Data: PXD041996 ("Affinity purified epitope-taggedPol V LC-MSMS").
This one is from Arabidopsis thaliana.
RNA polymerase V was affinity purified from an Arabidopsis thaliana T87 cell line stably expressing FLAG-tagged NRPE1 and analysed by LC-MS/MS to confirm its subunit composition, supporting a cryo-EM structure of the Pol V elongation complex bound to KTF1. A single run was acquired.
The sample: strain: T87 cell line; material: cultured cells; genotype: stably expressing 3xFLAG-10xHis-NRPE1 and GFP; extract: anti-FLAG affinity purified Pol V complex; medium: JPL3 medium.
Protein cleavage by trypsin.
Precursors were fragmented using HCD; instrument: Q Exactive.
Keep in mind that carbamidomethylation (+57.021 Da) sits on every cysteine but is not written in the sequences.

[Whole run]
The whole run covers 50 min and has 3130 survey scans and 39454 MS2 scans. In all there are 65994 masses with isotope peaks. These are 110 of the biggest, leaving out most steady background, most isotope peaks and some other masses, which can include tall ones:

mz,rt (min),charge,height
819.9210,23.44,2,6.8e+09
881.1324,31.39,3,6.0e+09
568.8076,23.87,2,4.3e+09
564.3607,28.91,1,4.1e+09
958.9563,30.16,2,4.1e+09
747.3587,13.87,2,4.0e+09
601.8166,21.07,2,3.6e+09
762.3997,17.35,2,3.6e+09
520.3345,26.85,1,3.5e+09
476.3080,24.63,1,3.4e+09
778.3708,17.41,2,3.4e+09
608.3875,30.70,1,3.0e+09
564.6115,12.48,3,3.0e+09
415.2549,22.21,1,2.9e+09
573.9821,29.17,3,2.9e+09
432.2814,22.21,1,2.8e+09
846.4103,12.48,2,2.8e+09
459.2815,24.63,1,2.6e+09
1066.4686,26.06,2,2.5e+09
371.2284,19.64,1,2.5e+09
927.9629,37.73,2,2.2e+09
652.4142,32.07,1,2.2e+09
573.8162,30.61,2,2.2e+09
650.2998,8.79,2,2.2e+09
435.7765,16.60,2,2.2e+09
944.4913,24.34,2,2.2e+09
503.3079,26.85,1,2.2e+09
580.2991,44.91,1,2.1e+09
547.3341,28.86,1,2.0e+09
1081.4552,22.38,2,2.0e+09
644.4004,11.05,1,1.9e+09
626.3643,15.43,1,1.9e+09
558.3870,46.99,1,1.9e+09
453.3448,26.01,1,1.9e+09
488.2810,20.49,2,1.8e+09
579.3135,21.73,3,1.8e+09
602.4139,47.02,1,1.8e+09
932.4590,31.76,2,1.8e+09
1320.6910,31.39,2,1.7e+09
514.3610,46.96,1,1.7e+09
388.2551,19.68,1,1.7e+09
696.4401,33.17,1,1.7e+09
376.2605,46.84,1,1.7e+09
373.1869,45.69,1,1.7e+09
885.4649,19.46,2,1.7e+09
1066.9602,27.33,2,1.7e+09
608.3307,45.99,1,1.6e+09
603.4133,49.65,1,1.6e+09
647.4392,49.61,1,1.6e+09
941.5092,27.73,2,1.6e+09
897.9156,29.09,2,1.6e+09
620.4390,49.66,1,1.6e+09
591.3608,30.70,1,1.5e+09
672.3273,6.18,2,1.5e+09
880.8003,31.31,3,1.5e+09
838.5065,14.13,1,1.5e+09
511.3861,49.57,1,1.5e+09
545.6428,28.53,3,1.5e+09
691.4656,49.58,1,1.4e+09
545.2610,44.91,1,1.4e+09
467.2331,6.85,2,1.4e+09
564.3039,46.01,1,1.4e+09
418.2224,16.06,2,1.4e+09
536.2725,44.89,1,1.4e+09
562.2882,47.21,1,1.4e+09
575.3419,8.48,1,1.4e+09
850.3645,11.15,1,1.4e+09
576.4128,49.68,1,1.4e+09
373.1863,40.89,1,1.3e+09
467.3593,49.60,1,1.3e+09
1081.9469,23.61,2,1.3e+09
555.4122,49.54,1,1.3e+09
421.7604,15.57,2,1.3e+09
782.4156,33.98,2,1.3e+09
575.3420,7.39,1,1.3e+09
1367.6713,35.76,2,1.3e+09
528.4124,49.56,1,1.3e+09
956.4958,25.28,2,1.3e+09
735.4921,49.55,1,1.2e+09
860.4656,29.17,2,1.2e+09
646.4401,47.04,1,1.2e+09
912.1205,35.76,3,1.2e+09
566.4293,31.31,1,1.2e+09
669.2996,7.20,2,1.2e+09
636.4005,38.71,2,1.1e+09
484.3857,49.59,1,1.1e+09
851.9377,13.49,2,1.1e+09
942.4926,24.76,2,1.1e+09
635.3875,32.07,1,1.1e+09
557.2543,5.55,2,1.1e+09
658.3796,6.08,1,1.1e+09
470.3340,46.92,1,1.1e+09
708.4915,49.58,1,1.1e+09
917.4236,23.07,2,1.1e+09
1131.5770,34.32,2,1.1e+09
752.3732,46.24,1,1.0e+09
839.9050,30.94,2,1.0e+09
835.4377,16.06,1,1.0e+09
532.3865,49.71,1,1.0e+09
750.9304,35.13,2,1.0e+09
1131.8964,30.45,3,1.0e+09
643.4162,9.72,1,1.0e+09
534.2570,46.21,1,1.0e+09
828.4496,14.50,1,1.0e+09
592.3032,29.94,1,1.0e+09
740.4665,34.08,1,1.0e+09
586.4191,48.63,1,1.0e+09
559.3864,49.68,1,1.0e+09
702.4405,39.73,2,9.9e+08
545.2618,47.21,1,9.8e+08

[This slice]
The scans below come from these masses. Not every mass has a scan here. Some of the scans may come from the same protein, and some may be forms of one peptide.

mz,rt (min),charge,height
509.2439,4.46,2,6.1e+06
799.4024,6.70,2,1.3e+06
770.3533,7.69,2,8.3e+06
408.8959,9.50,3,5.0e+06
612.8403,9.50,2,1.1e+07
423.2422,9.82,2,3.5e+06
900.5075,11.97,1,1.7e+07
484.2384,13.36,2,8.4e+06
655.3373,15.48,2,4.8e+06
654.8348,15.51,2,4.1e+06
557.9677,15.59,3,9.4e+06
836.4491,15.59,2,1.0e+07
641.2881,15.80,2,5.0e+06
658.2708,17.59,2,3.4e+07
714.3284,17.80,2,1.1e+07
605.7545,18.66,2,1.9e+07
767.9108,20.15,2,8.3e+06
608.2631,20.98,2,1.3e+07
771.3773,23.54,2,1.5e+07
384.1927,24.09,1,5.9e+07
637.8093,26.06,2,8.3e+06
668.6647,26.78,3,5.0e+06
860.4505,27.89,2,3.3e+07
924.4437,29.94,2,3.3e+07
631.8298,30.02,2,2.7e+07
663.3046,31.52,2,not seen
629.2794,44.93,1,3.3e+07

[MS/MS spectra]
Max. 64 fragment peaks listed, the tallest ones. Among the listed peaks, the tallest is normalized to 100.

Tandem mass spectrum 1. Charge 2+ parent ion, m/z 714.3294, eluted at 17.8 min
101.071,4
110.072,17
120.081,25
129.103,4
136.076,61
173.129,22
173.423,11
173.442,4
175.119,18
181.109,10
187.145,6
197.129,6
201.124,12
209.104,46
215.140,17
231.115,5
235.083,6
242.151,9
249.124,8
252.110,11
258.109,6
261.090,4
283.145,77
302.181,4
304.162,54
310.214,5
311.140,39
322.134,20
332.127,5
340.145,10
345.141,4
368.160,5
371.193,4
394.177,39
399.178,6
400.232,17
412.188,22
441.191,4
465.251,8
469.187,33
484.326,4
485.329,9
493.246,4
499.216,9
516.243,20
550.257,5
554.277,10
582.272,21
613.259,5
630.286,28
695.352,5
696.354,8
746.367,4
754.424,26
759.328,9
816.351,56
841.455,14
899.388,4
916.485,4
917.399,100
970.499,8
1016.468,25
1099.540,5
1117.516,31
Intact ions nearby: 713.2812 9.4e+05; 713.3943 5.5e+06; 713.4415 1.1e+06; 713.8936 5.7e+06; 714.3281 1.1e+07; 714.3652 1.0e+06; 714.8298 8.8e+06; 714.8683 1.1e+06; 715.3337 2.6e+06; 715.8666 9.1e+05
What each peak is: 175.119 is y1 +R | 304.162 is y2 +E | 516.243 is y4 +PD | 630.286 is y5 +N | 759.328 is y6 +E | 816.351 is y7 +G | 917.399 is y8 +T | 1016.468 is y9 +V | 1117.516 is y10 +T | 311.140 is b2 +YF | 412.188 is b3 +T | 499.216 is y4-NH3 | 613.259 is y5-NH3 | 899.388 is y8-H2O | 550.257 is y10-H2O^2+ | 394.177 is b3-H2O | 493.246 is b4-H2O | 283.145 is a2 | 173.129 is int TV-CO | 201.124 is int TV | 231.115 is int FT-H2O | 249.124 is int FT | 120.081 is immonium F | 136.076 is immonium Y
Ranking:
- YFTVTGENPDER, probability 0.99

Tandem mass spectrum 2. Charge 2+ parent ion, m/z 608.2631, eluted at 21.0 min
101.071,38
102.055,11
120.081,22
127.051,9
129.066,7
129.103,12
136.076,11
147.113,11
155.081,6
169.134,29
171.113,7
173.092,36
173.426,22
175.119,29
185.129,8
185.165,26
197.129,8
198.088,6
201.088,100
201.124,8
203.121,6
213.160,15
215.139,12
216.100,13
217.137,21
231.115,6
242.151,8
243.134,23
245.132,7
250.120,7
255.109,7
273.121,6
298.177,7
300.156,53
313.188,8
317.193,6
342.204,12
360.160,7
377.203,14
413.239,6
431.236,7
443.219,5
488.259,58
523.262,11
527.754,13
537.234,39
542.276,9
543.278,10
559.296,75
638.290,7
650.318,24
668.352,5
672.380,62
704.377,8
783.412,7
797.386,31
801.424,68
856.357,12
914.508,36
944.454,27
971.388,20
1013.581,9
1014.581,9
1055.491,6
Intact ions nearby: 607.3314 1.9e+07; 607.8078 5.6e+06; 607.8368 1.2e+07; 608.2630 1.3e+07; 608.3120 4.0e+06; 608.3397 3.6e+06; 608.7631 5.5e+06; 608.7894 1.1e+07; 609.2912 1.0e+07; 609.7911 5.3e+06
What each peak is: 175.119 is y1 +R | 523.262 is y4 +SFN | 638.290 is y5 +D | 856.357 is y7 +SM | 971.388 is y8 +D | 245.132 is b2 +LM | 360.160 is b3 +D | 217.137 is a2 | 120.081 is immonium F
Ranking:
- LMDSMDSFNR, probability 0.90

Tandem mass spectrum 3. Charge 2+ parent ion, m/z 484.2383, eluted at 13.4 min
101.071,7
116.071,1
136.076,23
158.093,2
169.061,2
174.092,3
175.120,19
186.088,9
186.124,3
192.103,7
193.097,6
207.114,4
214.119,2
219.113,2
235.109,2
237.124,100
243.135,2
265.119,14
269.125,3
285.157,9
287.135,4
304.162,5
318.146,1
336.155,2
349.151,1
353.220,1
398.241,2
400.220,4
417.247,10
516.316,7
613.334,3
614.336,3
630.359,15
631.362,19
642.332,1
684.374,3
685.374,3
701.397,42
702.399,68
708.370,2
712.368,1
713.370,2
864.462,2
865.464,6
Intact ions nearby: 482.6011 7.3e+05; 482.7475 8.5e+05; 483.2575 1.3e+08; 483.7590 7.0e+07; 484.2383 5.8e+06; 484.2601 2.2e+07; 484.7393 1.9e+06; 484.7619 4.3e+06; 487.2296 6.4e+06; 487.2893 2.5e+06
What each peak is: 175.120 is y1 +R | 708.370 is y6 | 158.093 is y1-NH3
Ranking:
- VCSEVAFR, probability 0.25
- GGATDGLGYR via the M+1 peak, probability 0.10
More than one peptide fits the precursor and some of the fragments.

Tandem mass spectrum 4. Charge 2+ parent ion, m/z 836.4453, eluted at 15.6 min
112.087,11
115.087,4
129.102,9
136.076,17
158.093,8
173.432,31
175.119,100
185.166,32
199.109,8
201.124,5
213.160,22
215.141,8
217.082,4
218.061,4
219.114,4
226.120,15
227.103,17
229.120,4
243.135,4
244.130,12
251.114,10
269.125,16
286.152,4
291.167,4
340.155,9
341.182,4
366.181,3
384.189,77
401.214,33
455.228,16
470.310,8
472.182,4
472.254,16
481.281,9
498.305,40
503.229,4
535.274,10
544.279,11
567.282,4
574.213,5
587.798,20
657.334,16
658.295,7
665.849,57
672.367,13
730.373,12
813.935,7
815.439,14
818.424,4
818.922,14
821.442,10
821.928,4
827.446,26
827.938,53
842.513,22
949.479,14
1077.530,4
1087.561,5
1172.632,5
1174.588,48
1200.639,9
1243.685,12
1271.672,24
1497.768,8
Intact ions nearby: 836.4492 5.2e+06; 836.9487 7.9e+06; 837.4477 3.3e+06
What each peak is: 175.119 is y1 +R | 401.214 is y3 +PE | 472.254 is y4 +A | 672.367 is y6 +SL | 949.479 is y8 +NY | 1077.530 is y9 +Q | 1174.588 is y10 +P | 587.798 is y10^2+ | 665.849 is y11^2+ +R | 730.373 is y12^2+ +E | 213.160 is b2 +LV | 498.305 is b4 +ER | 1087.561 is b9 | 544.279 is b9^2+ | 1200.639 is b10 +L | 1271.672 is b11 +A | 1497.768 is b13 +PE | 158.093 is y1-NH3 | 286.152 is y2-H2O | 384.189 is y3-NH3 | 455.228 is y4-NH3 | 657.334 is y11-NH3^2+ | 481.281 is b4-NH3 | 535.274 is b9-H2O^2+ | 185.166 is a2 | 470.310 is a4 | 1243.685 is a11 | 827.446 is prec-H2O^2+ | 827.938 is prec-NH3^2+ | 199.109 is int PE-CO | 201.124 is int SL | 226.120 is int PQ | 227.103 is int PE | 229.120 is int VE | 503.229 is int PQNY | 112.087 is immonium R-NH3 | 136.076 is immonium Y
Ranking:
- LVERPQNYSLAPER, probability 0.99

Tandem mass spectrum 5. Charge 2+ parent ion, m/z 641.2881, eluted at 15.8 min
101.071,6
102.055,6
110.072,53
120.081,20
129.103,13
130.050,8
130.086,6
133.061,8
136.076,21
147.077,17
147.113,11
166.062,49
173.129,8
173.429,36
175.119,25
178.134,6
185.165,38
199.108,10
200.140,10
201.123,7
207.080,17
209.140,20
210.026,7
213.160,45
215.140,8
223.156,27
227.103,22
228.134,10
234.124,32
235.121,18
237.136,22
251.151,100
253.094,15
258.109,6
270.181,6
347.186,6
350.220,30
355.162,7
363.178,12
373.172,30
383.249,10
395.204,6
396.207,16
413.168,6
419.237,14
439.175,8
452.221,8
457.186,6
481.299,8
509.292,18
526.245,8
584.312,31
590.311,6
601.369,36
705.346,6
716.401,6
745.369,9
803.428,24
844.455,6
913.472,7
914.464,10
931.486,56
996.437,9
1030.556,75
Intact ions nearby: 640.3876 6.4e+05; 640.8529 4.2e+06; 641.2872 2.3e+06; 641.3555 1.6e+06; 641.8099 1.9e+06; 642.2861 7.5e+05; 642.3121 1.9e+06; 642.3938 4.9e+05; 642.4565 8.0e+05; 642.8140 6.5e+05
What each peak is: 147.113 is y1 +K | 452.221 is y4 +SSM | 996.437 is y9 | 373.172 is b4 | 129.103 is y1-H2O | 130.086 is y1-NH3 | 355.162 is b4-H2O | 101.071 is immonium Q
Ranking:
- DGLSDDQVSSMK, probability 0.90

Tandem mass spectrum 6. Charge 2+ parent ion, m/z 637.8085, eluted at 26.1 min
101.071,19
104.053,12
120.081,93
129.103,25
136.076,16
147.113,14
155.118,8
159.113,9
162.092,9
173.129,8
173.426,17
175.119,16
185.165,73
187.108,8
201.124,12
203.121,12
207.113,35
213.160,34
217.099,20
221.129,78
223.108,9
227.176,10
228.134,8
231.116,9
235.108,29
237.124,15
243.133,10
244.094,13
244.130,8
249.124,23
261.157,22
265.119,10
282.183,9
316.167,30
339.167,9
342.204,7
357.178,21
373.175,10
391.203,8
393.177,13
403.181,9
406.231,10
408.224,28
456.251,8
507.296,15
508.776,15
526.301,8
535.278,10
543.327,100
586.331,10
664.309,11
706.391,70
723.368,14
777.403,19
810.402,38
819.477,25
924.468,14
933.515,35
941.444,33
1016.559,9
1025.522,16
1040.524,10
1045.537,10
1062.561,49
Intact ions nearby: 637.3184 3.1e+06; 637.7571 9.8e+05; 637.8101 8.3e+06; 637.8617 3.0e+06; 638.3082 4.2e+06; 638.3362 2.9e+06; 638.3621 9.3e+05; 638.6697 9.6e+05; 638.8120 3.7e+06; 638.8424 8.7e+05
What each peak is: 147.113 is y1 +K | 261.157 is y2 +N | 408.224 is y3 +F | 507.296 is y4 +V | 723.368 is y6 +SE | 810.402 is y7 +S | 941.444 is y8 +M | 235.108 is b2 +FS | 129.103 is y1-H2O | 244.130 is y2-NH3 | 391.203 is y3-NH3 | 217.099 is b2-H2O | 316.167 is b3-H2O | 207.113 is a2 | 403.181 is int SSEV | 104.053 is immonium M | 120.081 is immonium F
Ranking:
- FSVMSSEVFNK, probability 0.99

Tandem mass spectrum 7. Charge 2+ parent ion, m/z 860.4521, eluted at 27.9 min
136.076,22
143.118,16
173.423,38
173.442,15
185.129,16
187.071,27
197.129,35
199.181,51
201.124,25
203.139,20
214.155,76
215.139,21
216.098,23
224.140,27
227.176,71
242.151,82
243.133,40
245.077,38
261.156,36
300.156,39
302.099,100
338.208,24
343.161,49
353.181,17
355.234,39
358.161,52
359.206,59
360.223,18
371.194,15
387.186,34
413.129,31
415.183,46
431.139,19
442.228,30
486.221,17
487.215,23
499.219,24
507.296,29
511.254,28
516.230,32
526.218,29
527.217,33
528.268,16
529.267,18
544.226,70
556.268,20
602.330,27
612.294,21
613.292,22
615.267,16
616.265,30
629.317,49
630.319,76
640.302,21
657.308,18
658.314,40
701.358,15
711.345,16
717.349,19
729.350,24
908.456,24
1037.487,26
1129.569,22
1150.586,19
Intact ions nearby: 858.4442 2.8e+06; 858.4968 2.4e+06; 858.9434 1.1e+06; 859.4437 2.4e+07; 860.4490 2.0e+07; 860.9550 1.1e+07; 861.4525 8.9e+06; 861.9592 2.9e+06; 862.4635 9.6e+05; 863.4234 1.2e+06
What each peak is: 261.156 is y2 +NK | 360.223 is y3 +V | 507.296 is y4 +F | 908.456 is y8 | 1037.487 is y9 +E | 1150.586 is y10 +I | 242.151 is b2 +QL | 355.234 is b3 +I | 224.140 is b2-H2O | 338.208 is b3-NH3 | 214.155 is a2
Ranking:
- QLISQIEANSEFVNK, probability 0.99

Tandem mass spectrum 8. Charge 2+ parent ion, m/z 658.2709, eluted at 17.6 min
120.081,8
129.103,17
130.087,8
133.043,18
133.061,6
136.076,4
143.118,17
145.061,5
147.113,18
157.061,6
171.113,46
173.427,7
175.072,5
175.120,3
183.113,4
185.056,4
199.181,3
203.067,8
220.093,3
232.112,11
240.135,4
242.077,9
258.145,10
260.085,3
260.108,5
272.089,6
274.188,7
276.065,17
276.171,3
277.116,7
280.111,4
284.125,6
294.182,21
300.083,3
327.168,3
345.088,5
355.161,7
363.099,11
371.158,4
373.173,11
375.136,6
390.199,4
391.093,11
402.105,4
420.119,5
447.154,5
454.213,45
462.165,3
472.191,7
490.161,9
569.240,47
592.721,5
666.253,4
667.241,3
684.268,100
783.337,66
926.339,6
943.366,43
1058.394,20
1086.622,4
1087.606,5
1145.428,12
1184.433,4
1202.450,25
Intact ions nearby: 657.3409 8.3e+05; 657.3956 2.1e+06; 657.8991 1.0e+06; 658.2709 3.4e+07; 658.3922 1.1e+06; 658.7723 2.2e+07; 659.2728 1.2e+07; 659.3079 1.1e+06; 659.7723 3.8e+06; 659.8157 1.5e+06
What each peak is: 147.113 is y1 +K | 294.182 is y2 +F | 454.213 is y3 +C | 569.240 is y4 +D | 684.268 is y5 +D | 783.337 is y6 +V | 943.366 is y7 +C | 472.191 is y7^2+ | 1058.394 is y8 +D | 1145.428 is y9 +S | 1202.450 is y10 +G | 171.113 is b2 +LG | 258.145 is b3 +S | 373.173 is b4 +D | 129.103 is y1-H2O | 130.087 is y1-NH3 | 276.171 is y2-H2O | 666.253 is y5-H2O | 667.241 is y5-NH3 | 926.339 is y7-NH3 | 1184.433 is y10-H2O | 592.721 is y10-H2O^2+ | 240.135 is b3-H2O | 355.161 is b4-H2O | 143.118 is a2 | 145.061 is int GS | 175.072 is int SD-CO | 185.056 is int SD-H2O | 203.067 is int SD | 232.112 is int CV-CO | 260.108 is int CV | 276.065 is int DC | 345.088 is int SDC-H2O | 363.099 is int SDC | 375.136 is int DCV | 391.093 is int DDC | 420.119 is int GSDC | 462.165 is int SDCV | 490.161 is int DCVD | 120.081 is immonium F | 133.043 is immonium C(cam)
Ranking:
- LGSDCVDDCFK, probability 0.99

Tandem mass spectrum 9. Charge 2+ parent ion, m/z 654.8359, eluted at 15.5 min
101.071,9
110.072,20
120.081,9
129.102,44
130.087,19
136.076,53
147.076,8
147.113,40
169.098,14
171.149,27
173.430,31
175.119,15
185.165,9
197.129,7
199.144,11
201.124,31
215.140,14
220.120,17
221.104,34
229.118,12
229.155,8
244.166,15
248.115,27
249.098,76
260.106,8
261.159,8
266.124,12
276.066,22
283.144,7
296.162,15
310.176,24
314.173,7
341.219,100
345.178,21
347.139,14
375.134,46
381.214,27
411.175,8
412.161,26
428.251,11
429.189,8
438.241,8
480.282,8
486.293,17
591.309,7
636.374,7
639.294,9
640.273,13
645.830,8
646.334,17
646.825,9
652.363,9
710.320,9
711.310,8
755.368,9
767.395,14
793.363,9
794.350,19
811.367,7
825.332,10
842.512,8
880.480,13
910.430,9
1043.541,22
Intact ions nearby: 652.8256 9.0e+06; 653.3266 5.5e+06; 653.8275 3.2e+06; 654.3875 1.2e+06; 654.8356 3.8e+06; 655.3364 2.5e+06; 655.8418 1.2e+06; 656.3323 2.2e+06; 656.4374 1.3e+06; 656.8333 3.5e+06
What each peak is: 147.113 is y1 +K | 310.176 is y2 +Y | 381.214 is y3 +A | 480.282 is y4 +V | 652.363 is y6 +AT | 767.395 is y7 +D | 880.480 is y8 +L | 1043.541 is y9 +Y | 266.124 is b2 +QH | 429.189 is b3 +Y | 129.102 is y1-H2O | 130.087 is y1-NH3 | 248.115 is b2-H2O | 249.098 is b2-NH3 | 411.175 is b3-H2O | 412.161 is b3-NH3 | 639.294 is b5-H2O | 640.273 is b5-NH3 | 710.320 is b6-H2O | 711.310 is b6-NH3 | 811.367 is b7-H2O | 101.071 is a1 | 645.830 is prec-H2O^2+ | 201.124 is int TV | 229.118 is int LD | 110.072 is immonium H | 136.076 is immonium Y
Ranking:
- QHYLDATVAYK, probability 0.99

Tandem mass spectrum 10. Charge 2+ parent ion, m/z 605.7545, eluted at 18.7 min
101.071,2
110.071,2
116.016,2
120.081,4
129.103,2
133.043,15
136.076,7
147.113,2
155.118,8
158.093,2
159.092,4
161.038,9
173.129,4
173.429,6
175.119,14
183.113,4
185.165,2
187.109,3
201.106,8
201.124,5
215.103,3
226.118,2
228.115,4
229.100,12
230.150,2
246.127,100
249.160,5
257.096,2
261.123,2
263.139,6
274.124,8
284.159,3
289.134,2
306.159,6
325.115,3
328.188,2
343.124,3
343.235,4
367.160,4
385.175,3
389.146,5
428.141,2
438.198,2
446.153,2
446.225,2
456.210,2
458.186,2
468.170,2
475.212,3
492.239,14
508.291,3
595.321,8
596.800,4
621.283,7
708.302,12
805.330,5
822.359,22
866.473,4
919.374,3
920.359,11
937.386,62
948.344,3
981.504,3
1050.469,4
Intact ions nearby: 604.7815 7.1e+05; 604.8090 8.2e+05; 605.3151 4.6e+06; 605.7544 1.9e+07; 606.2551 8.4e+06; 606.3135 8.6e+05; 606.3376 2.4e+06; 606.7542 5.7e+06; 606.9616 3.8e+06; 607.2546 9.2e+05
What each peak is: 175.119 is y1 +R | 306.159 is y2 +M | 492.239 is y3 +W | 621.283 is y4 +E | 822.359 is y6 +NS | 937.386 is y7 +D | 1050.469 is y8 +I | 274.124 is b2 +CI | 389.146 is b3 +D | 158.093 is y1-NH3 | 289.134 is y2-NH3 | 475.212 is y3-NH3 | 805.330 is y6-NH3 | 919.374 is y7-H2O | 920.359 is y7-NH3 | 133.043 is a1 | 246.127 is a2 | 446.153 is int DNSE | 159.092 is immonium W
Ranking:
- CIDNSEWMR, probability 0.99

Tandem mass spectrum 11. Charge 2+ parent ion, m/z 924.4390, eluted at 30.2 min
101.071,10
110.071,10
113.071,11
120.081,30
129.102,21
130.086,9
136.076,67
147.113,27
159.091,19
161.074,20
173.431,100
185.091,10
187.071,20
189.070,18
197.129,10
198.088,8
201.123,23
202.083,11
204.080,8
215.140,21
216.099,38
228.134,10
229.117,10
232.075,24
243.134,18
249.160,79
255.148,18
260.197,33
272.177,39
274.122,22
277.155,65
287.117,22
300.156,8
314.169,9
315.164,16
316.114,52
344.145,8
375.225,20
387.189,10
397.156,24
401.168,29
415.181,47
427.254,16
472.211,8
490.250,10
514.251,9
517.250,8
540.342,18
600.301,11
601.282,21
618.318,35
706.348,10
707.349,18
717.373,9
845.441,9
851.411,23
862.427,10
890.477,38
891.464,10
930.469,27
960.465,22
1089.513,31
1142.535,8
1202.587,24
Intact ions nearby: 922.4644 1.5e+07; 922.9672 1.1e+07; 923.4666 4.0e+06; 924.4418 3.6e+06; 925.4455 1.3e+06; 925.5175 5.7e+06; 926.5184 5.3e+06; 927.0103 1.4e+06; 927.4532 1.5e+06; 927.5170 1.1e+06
What each peak is: 147.113 is y1 +K | 260.197 is y2 +L | 375.225 is y3 +D | 490.250 is y4 +D | 618.318 is y5 +Q | 717.373 is y6 +V | 845.441 is y7 +Q | 960.465 is y8 +D | 1089.513 is y9 +E | 1202.587 is y10 +L | 189.070 is b2 +GM | 517.250 is b5 +SQL | 129.102 is y1-H2O | 130.086 is y1-NH3 | 600.301 is y5-H2O | 601.282 is y5-NH3 | 161.074 is a2 | 344.145 is int DDL | 101.071 is immonium Q
Ranking:
- GMSQLELEDQVQDDLK, probability 0.99

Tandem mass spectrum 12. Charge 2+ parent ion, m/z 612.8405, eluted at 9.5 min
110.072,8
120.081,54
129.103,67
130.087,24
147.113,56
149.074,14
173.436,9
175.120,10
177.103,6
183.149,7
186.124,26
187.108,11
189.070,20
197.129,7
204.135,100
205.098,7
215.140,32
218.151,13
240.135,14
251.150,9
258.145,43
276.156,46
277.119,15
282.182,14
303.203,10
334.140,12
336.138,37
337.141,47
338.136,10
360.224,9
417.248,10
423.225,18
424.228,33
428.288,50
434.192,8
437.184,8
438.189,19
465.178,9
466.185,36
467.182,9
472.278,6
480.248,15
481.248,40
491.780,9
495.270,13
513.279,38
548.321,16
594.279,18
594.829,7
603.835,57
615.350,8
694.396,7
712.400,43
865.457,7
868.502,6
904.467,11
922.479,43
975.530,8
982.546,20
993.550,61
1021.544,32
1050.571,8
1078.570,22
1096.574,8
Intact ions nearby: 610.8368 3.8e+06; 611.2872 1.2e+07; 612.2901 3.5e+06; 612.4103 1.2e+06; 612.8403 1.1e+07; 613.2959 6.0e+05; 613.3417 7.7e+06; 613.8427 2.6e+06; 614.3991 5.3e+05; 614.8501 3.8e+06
What each peak is: 147.113 is y1 +K | 204.135 is y2 +G | 303.203 is y3 +V | 360.224 is y4 +G | 417.248 is y5 +G | 615.350 is y7 +PT | 712.400 is y8 +P | 868.502 is y9 +R | 982.546 is y10 +N | 491.780 is y10^2+ | 548.321 is y11^2+ +L | 513.279 is b4 | 865.457 is b8 | 922.479 is b9 +G | 1021.544 is b10 +V | 1078.570 is b11 +G | 129.103 is y1-H2O | 130.087 is y1-NH3 | 186.124 is y2-H2O | 187.108 is y2-NH3 | 694.396 is y8-H2O | 495.270 is b4-H2O | 424.228 is b8-H2O^2+ | 904.467 is b9-H2O | 215.140 is a2 | 993.550 is a10 | 1050.571 is a11 | 603.835 is prec-H2O^2+
Ranking:
- ELNRPPTGGVGK, probability 0.99

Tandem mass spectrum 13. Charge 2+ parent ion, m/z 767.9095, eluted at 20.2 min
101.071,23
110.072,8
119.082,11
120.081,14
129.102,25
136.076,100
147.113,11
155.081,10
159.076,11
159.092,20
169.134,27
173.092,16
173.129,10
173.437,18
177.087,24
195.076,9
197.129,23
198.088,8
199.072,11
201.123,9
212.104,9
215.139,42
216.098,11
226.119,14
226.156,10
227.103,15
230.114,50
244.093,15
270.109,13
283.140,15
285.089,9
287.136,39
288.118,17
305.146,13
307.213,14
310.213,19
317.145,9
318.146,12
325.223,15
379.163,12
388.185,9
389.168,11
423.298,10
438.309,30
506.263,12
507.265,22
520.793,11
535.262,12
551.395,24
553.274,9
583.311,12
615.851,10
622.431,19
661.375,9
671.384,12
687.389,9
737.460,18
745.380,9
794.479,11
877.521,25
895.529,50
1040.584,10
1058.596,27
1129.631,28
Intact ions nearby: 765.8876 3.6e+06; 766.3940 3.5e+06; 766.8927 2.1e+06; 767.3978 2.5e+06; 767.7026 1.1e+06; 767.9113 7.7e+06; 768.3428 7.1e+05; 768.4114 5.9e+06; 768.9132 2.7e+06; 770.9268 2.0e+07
What each peak is: 177.087 is y2 +SA | 305.146 is y3 +Q | 226.156 is b2 +KP | 325.223 is b3 +V | 438.309 is b4 +I | 551.395 is b5 +L | 622.431 is b6 +A | 737.460 is b7 +D | 794.479 is b8 +G | 895.529 is b9 +T | 1058.596 is b10 +Y | 1129.631 is b11 +A | 159.076 is y2-H2O | 287.136 is y3-H2O | 288.118 is y3-NH3 | 388.185 is y4-H2O | 389.168 is y4-NH3 | 307.213 is b3-H2O | 877.521 is b9-H2O | 1040.584 is b10-H2O | 520.793 is b10-H2O^2+ | 155.081 is int AT-H2O | 169.134 is int PV-CO | 173.092 is int AT | 197.129 is int PV | 198.088 is int QS-H2O | 212.104 is int TQ-H2O | 216.098 is int QS | 230.114 is int TQ | 244.093 is int ADG | 310.213 is int PVI | 317.145 is int TQS | 423.298 is int PVIL | 101.071 is immonium Q | 136.076 is immonium Y
Ranking:
- KPVILADGTYATQSA, probability 0.99

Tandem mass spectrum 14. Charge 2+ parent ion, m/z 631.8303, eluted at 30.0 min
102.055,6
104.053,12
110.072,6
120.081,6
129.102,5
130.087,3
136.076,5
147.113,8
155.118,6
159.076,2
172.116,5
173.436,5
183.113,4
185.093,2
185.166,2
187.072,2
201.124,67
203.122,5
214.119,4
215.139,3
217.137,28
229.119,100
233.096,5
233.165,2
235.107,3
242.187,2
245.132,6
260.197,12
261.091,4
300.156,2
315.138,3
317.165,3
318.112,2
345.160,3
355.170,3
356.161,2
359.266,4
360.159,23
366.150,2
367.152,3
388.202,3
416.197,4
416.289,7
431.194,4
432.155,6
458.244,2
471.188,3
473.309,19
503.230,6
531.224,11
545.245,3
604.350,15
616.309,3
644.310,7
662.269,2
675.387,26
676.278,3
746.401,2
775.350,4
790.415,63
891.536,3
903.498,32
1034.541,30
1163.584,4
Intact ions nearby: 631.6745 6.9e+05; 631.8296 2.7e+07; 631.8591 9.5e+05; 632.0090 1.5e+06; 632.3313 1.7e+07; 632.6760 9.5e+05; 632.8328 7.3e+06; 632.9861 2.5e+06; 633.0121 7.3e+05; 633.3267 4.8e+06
What each peak is: 147.113 is y1 +K | 260.197 is y2 +I | 359.266 is y3 +V | 416.289 is y4 +G | 473.309 is y5 +G | 604.350 is y6 +M | 675.387 is y7 +A | 790.415 is y8 +D | 903.498 is y9 +I | 1034.541 is y10 +M | 1163.584 is y11 +E | 229.119 is b2 +VE | 360.159 is b3 +M | 129.102 is y1-H2O | 130.087 is y1-NH3 | 242.187 is y2-H2O | 201.124 is a2 | 159.076 is int DA-CO | 187.072 is int DA | 214.119 is int GGV | 217.137 is int MI-CO | 233.096 is int EM-CO | 245.132 is int MI | 261.091 is int EM | 300.156 is int IDA | 318.112 is int DAM | 345.160 is int MGGV | 431.194 is int MIDA | 102.055 is immonium E | 104.053 is immonium M
Ranking:
- VEMIDAMGGVIK, probability 0.99

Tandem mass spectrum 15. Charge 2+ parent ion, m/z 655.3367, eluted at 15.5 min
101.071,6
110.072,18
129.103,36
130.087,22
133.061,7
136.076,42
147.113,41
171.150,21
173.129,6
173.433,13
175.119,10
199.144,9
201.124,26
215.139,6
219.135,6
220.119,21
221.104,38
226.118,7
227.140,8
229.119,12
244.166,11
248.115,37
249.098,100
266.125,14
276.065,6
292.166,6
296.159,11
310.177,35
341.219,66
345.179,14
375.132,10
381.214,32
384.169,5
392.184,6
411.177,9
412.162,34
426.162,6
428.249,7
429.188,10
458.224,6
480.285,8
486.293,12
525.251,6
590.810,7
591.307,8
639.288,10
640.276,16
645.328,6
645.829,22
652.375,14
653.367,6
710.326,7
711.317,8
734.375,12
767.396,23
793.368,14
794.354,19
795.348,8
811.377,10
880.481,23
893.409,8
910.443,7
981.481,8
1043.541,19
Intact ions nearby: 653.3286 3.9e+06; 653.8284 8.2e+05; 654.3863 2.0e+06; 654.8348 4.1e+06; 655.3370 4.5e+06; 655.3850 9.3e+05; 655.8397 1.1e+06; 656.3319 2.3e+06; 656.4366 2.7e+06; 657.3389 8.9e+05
What each peak is: 147.113 is y1 +K | 310.177 is y2 +Y | 381.214 is y3 +A | 480.285 is y4 +V | 652.375 is y6 +AT | 767.396 is y7 +D | 880.481 is y8 +L | 1043.541 is y9 +Y | 590.810 is y10^2+ +H | 266.125 is b2 +QH | 429.188 is b3 +Y | 129.103 is y1-H2O | 130.087 is y1-NH3 | 292.166 is y2-H2O | 248.115 is b2-H2O | 249.098 is b2-NH3 | 411.177 is b3-H2O | 412.162 is b3-NH3 | 525.251 is b4-NH3 | 639.288 is b5-H2O | 640.276 is b5-NH3 | 710.326 is b6-H2O | 711.317 is b6-NH3 | 811.377 is b7-H2O | 910.443 is b8-H2O | 981.481 is b9-H2O | 101.071 is a1 | 645.829 is prec-H2O^2+ | 173.129 is int TV-CO | 201.124 is int TV | 229.119 is int LD | 392.184 is int YLD | 110.072 is immonium H | 136.076 is immonium Y | 591.307 is y10^2+ isotope
Ranking:
- QHYLDATVAYK via the M+1 peak, probability 0.99

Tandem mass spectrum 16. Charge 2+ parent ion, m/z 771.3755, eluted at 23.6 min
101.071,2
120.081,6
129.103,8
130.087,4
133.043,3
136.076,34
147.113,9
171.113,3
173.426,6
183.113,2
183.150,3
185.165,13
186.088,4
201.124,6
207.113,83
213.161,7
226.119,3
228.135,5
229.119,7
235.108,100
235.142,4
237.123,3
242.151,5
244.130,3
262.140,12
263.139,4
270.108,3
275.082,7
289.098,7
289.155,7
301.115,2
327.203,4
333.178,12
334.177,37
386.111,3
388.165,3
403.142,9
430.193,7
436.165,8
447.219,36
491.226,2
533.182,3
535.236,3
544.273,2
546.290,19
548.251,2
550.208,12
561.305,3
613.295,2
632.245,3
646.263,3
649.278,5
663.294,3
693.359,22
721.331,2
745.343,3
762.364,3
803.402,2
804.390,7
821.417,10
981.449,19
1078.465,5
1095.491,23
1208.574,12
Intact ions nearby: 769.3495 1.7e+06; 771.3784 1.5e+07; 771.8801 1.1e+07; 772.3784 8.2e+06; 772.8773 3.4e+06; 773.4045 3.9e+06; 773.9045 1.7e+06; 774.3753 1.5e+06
What each peak is: 147.113 is y1 +K | 262.140 is y2 +D | 333.178 is y3 +A | 447.219 is y4 +N | 546.290 is y5 +V | 693.359 is y6 +F | 821.417 is y7 +Q | 981.449 is y8 +C | 491.226 is y8^2+ | 1095.491 is y9 +N | 548.251 is y9^2+ | 1208.574 is y10 +L | 235.108 is b2 +AY | 334.177 is b3 +V | 561.305 is b5 +LN | 721.331 is b6 +C | 129.103 is y1-H2O | 130.087 is y1-NH3 | 244.130 is y2-H2O | 430.193 is y4-NH3 | 803.402 is y7-H2O | 804.390 is y7-NH3 | 1078.465 is y9-NH3 | 544.273 is b5-NH3 | 207.113 is a2 | 762.364 is prec-H2O^2+ | 185.165 is int VL-CO | 186.088 is int NA | 213.161 is int VL | 228.135 is int LN | 263.139 is int YV | 275.082 is int NC | 289.098 is int CQ | 301.115 is int NAD | 327.203 is int VLN | 388.165 is int LNC | 403.142 is int NCQ | 436.165 is int CQF | 535.236 is int CQFV | 550.208 is int NCQF | 101.071 is immonium Q | 120.081 is immonium F | 133.043 is immonium C(cam) | 136.076 is immonium Y
Ranking:
- AYVLNCQFVNADK, probability 0.99

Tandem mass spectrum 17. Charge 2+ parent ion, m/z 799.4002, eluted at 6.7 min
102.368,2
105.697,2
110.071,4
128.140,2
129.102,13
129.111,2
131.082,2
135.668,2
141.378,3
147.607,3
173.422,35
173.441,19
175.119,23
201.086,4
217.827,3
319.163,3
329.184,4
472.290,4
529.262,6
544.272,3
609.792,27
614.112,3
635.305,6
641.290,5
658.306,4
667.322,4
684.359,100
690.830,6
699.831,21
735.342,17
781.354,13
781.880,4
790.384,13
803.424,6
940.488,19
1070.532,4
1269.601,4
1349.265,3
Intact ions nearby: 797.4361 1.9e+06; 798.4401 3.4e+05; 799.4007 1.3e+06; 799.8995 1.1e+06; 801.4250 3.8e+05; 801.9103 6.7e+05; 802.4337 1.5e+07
What each peak is: 175.119 is y1 +R | 803.424 is y6 | 940.488 is y7 +H | 1269.601 is y10 +AEE | 635.305 is y10^2+ | 699.831 is y11^2+ +E | 735.342 is y12^2+ +A | 329.184 is b3 +KAE | 529.262 is b5 +AE | 658.306 is b6 +E | 690.830 is y11-H2O^2+ | 641.290 is b6-NH3 | 790.384 is prec-H2O^2+ | 110.071 is immonium H
Ranking:
- KAEAEEHEEELKR, probability 0.85

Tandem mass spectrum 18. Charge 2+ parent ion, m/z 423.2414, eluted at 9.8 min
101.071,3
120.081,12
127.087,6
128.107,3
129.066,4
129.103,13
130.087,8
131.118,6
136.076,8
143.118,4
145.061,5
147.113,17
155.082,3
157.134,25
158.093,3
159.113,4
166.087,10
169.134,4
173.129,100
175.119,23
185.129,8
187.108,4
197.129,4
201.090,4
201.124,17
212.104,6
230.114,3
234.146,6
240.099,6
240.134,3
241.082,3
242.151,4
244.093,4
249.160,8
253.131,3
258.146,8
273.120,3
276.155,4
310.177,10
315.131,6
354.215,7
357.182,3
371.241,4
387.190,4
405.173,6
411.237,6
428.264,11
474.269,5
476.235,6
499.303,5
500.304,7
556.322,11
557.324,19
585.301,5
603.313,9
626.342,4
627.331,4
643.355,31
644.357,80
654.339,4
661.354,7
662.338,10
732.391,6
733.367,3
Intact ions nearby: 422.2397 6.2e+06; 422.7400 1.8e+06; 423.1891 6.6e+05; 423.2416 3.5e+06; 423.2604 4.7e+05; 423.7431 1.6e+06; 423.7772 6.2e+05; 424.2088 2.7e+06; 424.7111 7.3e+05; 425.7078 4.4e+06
What each peak is: 147.113 is y1 +K | 234.146 is y2 +S | 661.354 is y6 | 732.391 is y7 +A | 185.129 is b2 +IA | 129.103 is y1-H2O | 130.087 is y1-NH3 | 157.134 is a2
Ranking:
- IAAENLSK, probability 0.50

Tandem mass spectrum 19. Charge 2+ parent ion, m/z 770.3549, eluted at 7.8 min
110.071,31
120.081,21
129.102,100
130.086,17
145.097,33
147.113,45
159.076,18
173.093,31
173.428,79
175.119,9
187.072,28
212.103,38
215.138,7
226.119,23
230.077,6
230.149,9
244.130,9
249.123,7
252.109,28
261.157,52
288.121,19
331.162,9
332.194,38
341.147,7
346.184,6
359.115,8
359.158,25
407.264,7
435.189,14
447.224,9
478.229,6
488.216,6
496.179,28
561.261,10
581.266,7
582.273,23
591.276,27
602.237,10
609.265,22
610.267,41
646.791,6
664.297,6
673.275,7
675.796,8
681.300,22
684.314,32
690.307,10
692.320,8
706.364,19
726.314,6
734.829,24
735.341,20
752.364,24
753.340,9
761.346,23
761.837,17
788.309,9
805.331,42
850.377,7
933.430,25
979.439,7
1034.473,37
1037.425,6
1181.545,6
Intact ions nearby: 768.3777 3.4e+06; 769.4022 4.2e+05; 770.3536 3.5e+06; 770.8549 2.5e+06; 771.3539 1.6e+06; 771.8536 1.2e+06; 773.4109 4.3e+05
What each peak is: 147.113 is y1 +K | 261.157 is y2 +N | 332.194 is y3 +A | 447.224 is y4 +D | 561.261 is y5 +N | 690.307 is y6 +E | 805.331 is y7 +D | 933.430 is y8 +K | 1034.473 is y9 +T | 1181.545 is y10 +F | 591.276 is y10^2+ | 684.314 is y12^2+ +GE | 734.829 is y13^2+ +T | 173.093 is b2 +AT | 359.158 is b4 +GE | 979.439 is b9 | 129.102 is y1-H2O | 130.086 is y1-NH3 | 244.130 is y2-NH3 | 673.275 is y6-NH3 | 788.309 is y7-NH3 | 582.273 is y10-H2O^2+ | 646.791 is y11-H2O^2+ | 675.796 is y12-NH3^2+ | 726.314 is y13-NH3^2+ | 212.103 is b3-H2O | 341.147 is b4-H2O | 488.216 is b5-H2O | 145.097 is a2 | 331.162 is a4 | 761.346 is prec-H2O^2+ | 761.837 is prec-NH3^2+ | 159.076 is int TG | 187.072 is int GE | 230.077 is int ND | 230.149 is int TK | 249.123 is int FT | 288.121 is int TGE | 435.189 is int TGEF | 120.081 is immonium F
Ranking:
- ATGEFTKDENDANK, probability 0.99

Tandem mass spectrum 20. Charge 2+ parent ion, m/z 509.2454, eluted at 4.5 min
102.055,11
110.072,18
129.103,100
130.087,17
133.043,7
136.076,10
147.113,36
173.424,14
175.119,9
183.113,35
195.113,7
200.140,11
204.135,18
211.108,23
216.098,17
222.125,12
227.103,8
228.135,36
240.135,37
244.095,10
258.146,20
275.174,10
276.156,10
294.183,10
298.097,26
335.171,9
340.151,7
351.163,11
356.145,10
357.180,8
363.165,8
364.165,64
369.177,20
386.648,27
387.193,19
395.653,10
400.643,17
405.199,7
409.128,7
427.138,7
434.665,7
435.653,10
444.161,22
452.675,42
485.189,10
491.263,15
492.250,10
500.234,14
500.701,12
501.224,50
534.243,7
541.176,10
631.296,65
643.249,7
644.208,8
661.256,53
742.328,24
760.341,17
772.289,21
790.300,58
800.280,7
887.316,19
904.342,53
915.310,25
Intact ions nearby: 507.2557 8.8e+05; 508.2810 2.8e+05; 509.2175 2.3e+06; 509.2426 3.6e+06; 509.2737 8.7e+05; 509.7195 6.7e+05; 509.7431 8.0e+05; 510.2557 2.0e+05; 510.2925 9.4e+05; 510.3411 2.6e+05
What each peak is: 147.113 is y1 +K | 276.156 is y2 +E | 405.199 is y3 +E | 534.243 is y4 +E | 631.296 is y5 +P | 760.341 is y6 +E | 258.146 is b2 +EK | 387.193 is b3 +E | 742.328 is b6 +PEE | 129.103 is y1-H2O | 130.087 is y1-NH3 | 240.135 is b2-H2O | 369.177 is b3-H2O | 102.055 is a1 | 500.234 is prec-H2O^2+ | 356.145 is int EPE | 485.189 is int EPEE
Ranking:
- EKEPEEEK, probability 0.90

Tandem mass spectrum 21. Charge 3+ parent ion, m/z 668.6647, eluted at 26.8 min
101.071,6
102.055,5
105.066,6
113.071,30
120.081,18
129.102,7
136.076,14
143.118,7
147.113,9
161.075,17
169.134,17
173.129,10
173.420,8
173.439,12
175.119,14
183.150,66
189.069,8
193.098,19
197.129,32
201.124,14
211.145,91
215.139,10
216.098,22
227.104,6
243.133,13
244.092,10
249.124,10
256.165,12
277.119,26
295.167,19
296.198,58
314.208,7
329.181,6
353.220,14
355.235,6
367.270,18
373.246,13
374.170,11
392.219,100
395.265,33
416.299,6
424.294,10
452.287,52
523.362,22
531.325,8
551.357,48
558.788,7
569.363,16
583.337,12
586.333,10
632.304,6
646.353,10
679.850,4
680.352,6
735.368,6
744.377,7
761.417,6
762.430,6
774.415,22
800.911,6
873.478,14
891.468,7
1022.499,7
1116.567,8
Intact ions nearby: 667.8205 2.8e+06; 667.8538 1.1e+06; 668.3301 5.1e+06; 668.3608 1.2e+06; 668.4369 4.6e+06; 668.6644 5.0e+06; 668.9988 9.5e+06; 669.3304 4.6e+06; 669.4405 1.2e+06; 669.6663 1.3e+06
Against scan 11, the neutral mass is about 156.11 Da heavier. Shared peaks include scan 11's b2. Shifted by that mass: scan 11's y2 to 416.299 (y3 here), y3 to 531.325 (y4 here), y4 to 646.353 (y5 here), y5 to 774.415 (y6 here), y6 to 873.478 (y7 here).
What each peak is: 175.119 is y1 +R | 416.299 is y3 +LK | 531.325 is y4 +D | 646.353 is y5 +D | 774.415 is y6 +Q | 873.478 is y7 +V | 1116.567 is y9 +DQ | 558.788 is y9^2+ | 679.850 is y11^2+ +LE | 744.377 is y12^2+ +E | 800.911 is y13^2+ +L | 189.069 is b2 +GM | 735.368 is y12-H2O^2+ | 161.075 is a2 | 101.071 is immonium Q | 102.055 is immonium E
Ranking:
- GMSQLELEDQVQDDLKR, probability 0.90

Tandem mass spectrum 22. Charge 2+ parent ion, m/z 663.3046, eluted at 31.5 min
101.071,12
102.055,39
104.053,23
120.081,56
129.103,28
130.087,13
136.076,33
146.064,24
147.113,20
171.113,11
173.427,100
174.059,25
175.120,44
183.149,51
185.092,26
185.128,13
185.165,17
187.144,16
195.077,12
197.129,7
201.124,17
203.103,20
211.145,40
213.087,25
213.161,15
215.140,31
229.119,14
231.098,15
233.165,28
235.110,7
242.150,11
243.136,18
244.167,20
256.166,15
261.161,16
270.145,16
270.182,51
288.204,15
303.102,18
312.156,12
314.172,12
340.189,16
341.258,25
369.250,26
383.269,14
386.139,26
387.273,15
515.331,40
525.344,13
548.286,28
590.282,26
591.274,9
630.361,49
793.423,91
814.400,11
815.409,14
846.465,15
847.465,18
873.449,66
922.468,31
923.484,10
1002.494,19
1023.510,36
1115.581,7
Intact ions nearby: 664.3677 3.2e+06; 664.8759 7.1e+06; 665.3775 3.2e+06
What each peak is: 175.120 is y1 +R | 288.204 is y2 +L | 387.273 is y3 +V | 515.331 is y4 +Q | 630.361 is y5 +D | 793.423 is y6 +Y | 922.468 is y7 +E | 1023.510 is y8 +T | 174.059 is b1 +[Acetyl]-M | 303.102 is b2 +E | 386.139 is b3-H2O | 146.064 is a1 | 101.071 is immonium Q | 102.055 is immonium E | 104.053 is immonium M | 136.076 is immonium Y
Ranking:
- [Acetyl]-METEYDQVLR, probability 0.90

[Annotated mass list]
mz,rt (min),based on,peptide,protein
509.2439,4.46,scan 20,EKEPEEEK,NOC2
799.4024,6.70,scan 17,KAEAEEHEEELKR,NOC2
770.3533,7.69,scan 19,ATGEFTKDENDANK,At4g31480 (or a close relative)
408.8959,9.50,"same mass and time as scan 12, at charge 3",ELNRPPTGGVGK,NOC2
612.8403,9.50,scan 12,ELNRPPTGGVGK,NOC2
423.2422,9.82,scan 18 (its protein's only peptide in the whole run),IAAENLSK (only a guess),"CATHB2 (or a close relative), if the peptide is right (rests on one peptide)"
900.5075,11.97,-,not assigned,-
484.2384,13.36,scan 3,VCSEVAFR (only a guess),"At4g31480 (or a close relative), if the peptide is right"
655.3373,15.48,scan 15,QHYLDATVAYK via the M+1 peak,hypothetical protein (A0A7G2FAQ8)
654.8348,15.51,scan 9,QHYLDATVAYK,hypothetical protein (A0A7G2FAQ8)
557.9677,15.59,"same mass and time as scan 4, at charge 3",LVERPQNYSLAPER,At4g31480 (or a close relative)
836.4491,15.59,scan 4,LVERPQNYSLAPER,At4g31480 (or a close relative)
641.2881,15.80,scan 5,DGLSDDQVSSMK,CML13
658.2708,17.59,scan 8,LGSDCVDDCFK,NOC2
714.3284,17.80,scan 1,YFTVTGENPDER,SYP121
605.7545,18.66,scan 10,CIDNSEWMR,RPN10
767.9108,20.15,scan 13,KPVILADGTYATQSA,At4g31480 (or a close relative)
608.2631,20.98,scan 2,LMDSMDSFNR,SYP121
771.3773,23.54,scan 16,AYVLNCQFVNADK,NOC2
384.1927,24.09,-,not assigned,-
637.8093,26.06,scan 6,FSVMSSEVFNK,NOC2
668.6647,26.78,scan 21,GMSQLELEDQVQDDLKR,At4g31480 (or a close relative)
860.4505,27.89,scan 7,QLISQIEANSEFVNK,NOC2
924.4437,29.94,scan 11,GMSQLELEDQVQDDLK,At4g31480 (or a close relative)
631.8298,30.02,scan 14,VEMIDAMGGVIK,hypothetical protein (A0A7G2FAQ8)
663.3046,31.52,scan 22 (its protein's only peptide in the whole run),[Acetyl]-METEYDQVLR,F21D18.10 (Q9LNH0) (rests on one peptide)
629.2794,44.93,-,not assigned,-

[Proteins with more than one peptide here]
- Scans 1 and 2: 2 peptides of Syntaxin-121 (SYP121, Q9ZSD4). These scans cover residues 146-155 and 172-183 of its 346 residues.
- Scans 4, 11, 13, 19 and 21: 5 peptides of Coatomer subunit beta-1 (At4g31480, Q9SV21). These scans cover residues 511-525, 683-713 and 769-782 of its 948 residues. Each could also come from a close relative. Scan 3 may belong here too.
- Scans 6, 7, 8, 12, 16, 17 and 20: 7 peptides of Nucleolar complex-associated protein 2 (NOC2, Q9ZPV5). These scans cover residues 53-65, 176-186, 306-316, 321-333, 469-480, 554-568 and 664-671 of its 764 residues.
- Scans 9, 14 and 15: 2 peptides of hypothetical protein (AT9943_LOCUS17769, A0A7G2FAQ8). These scans cover residues 47-58 and 347-357 of its 892 residues.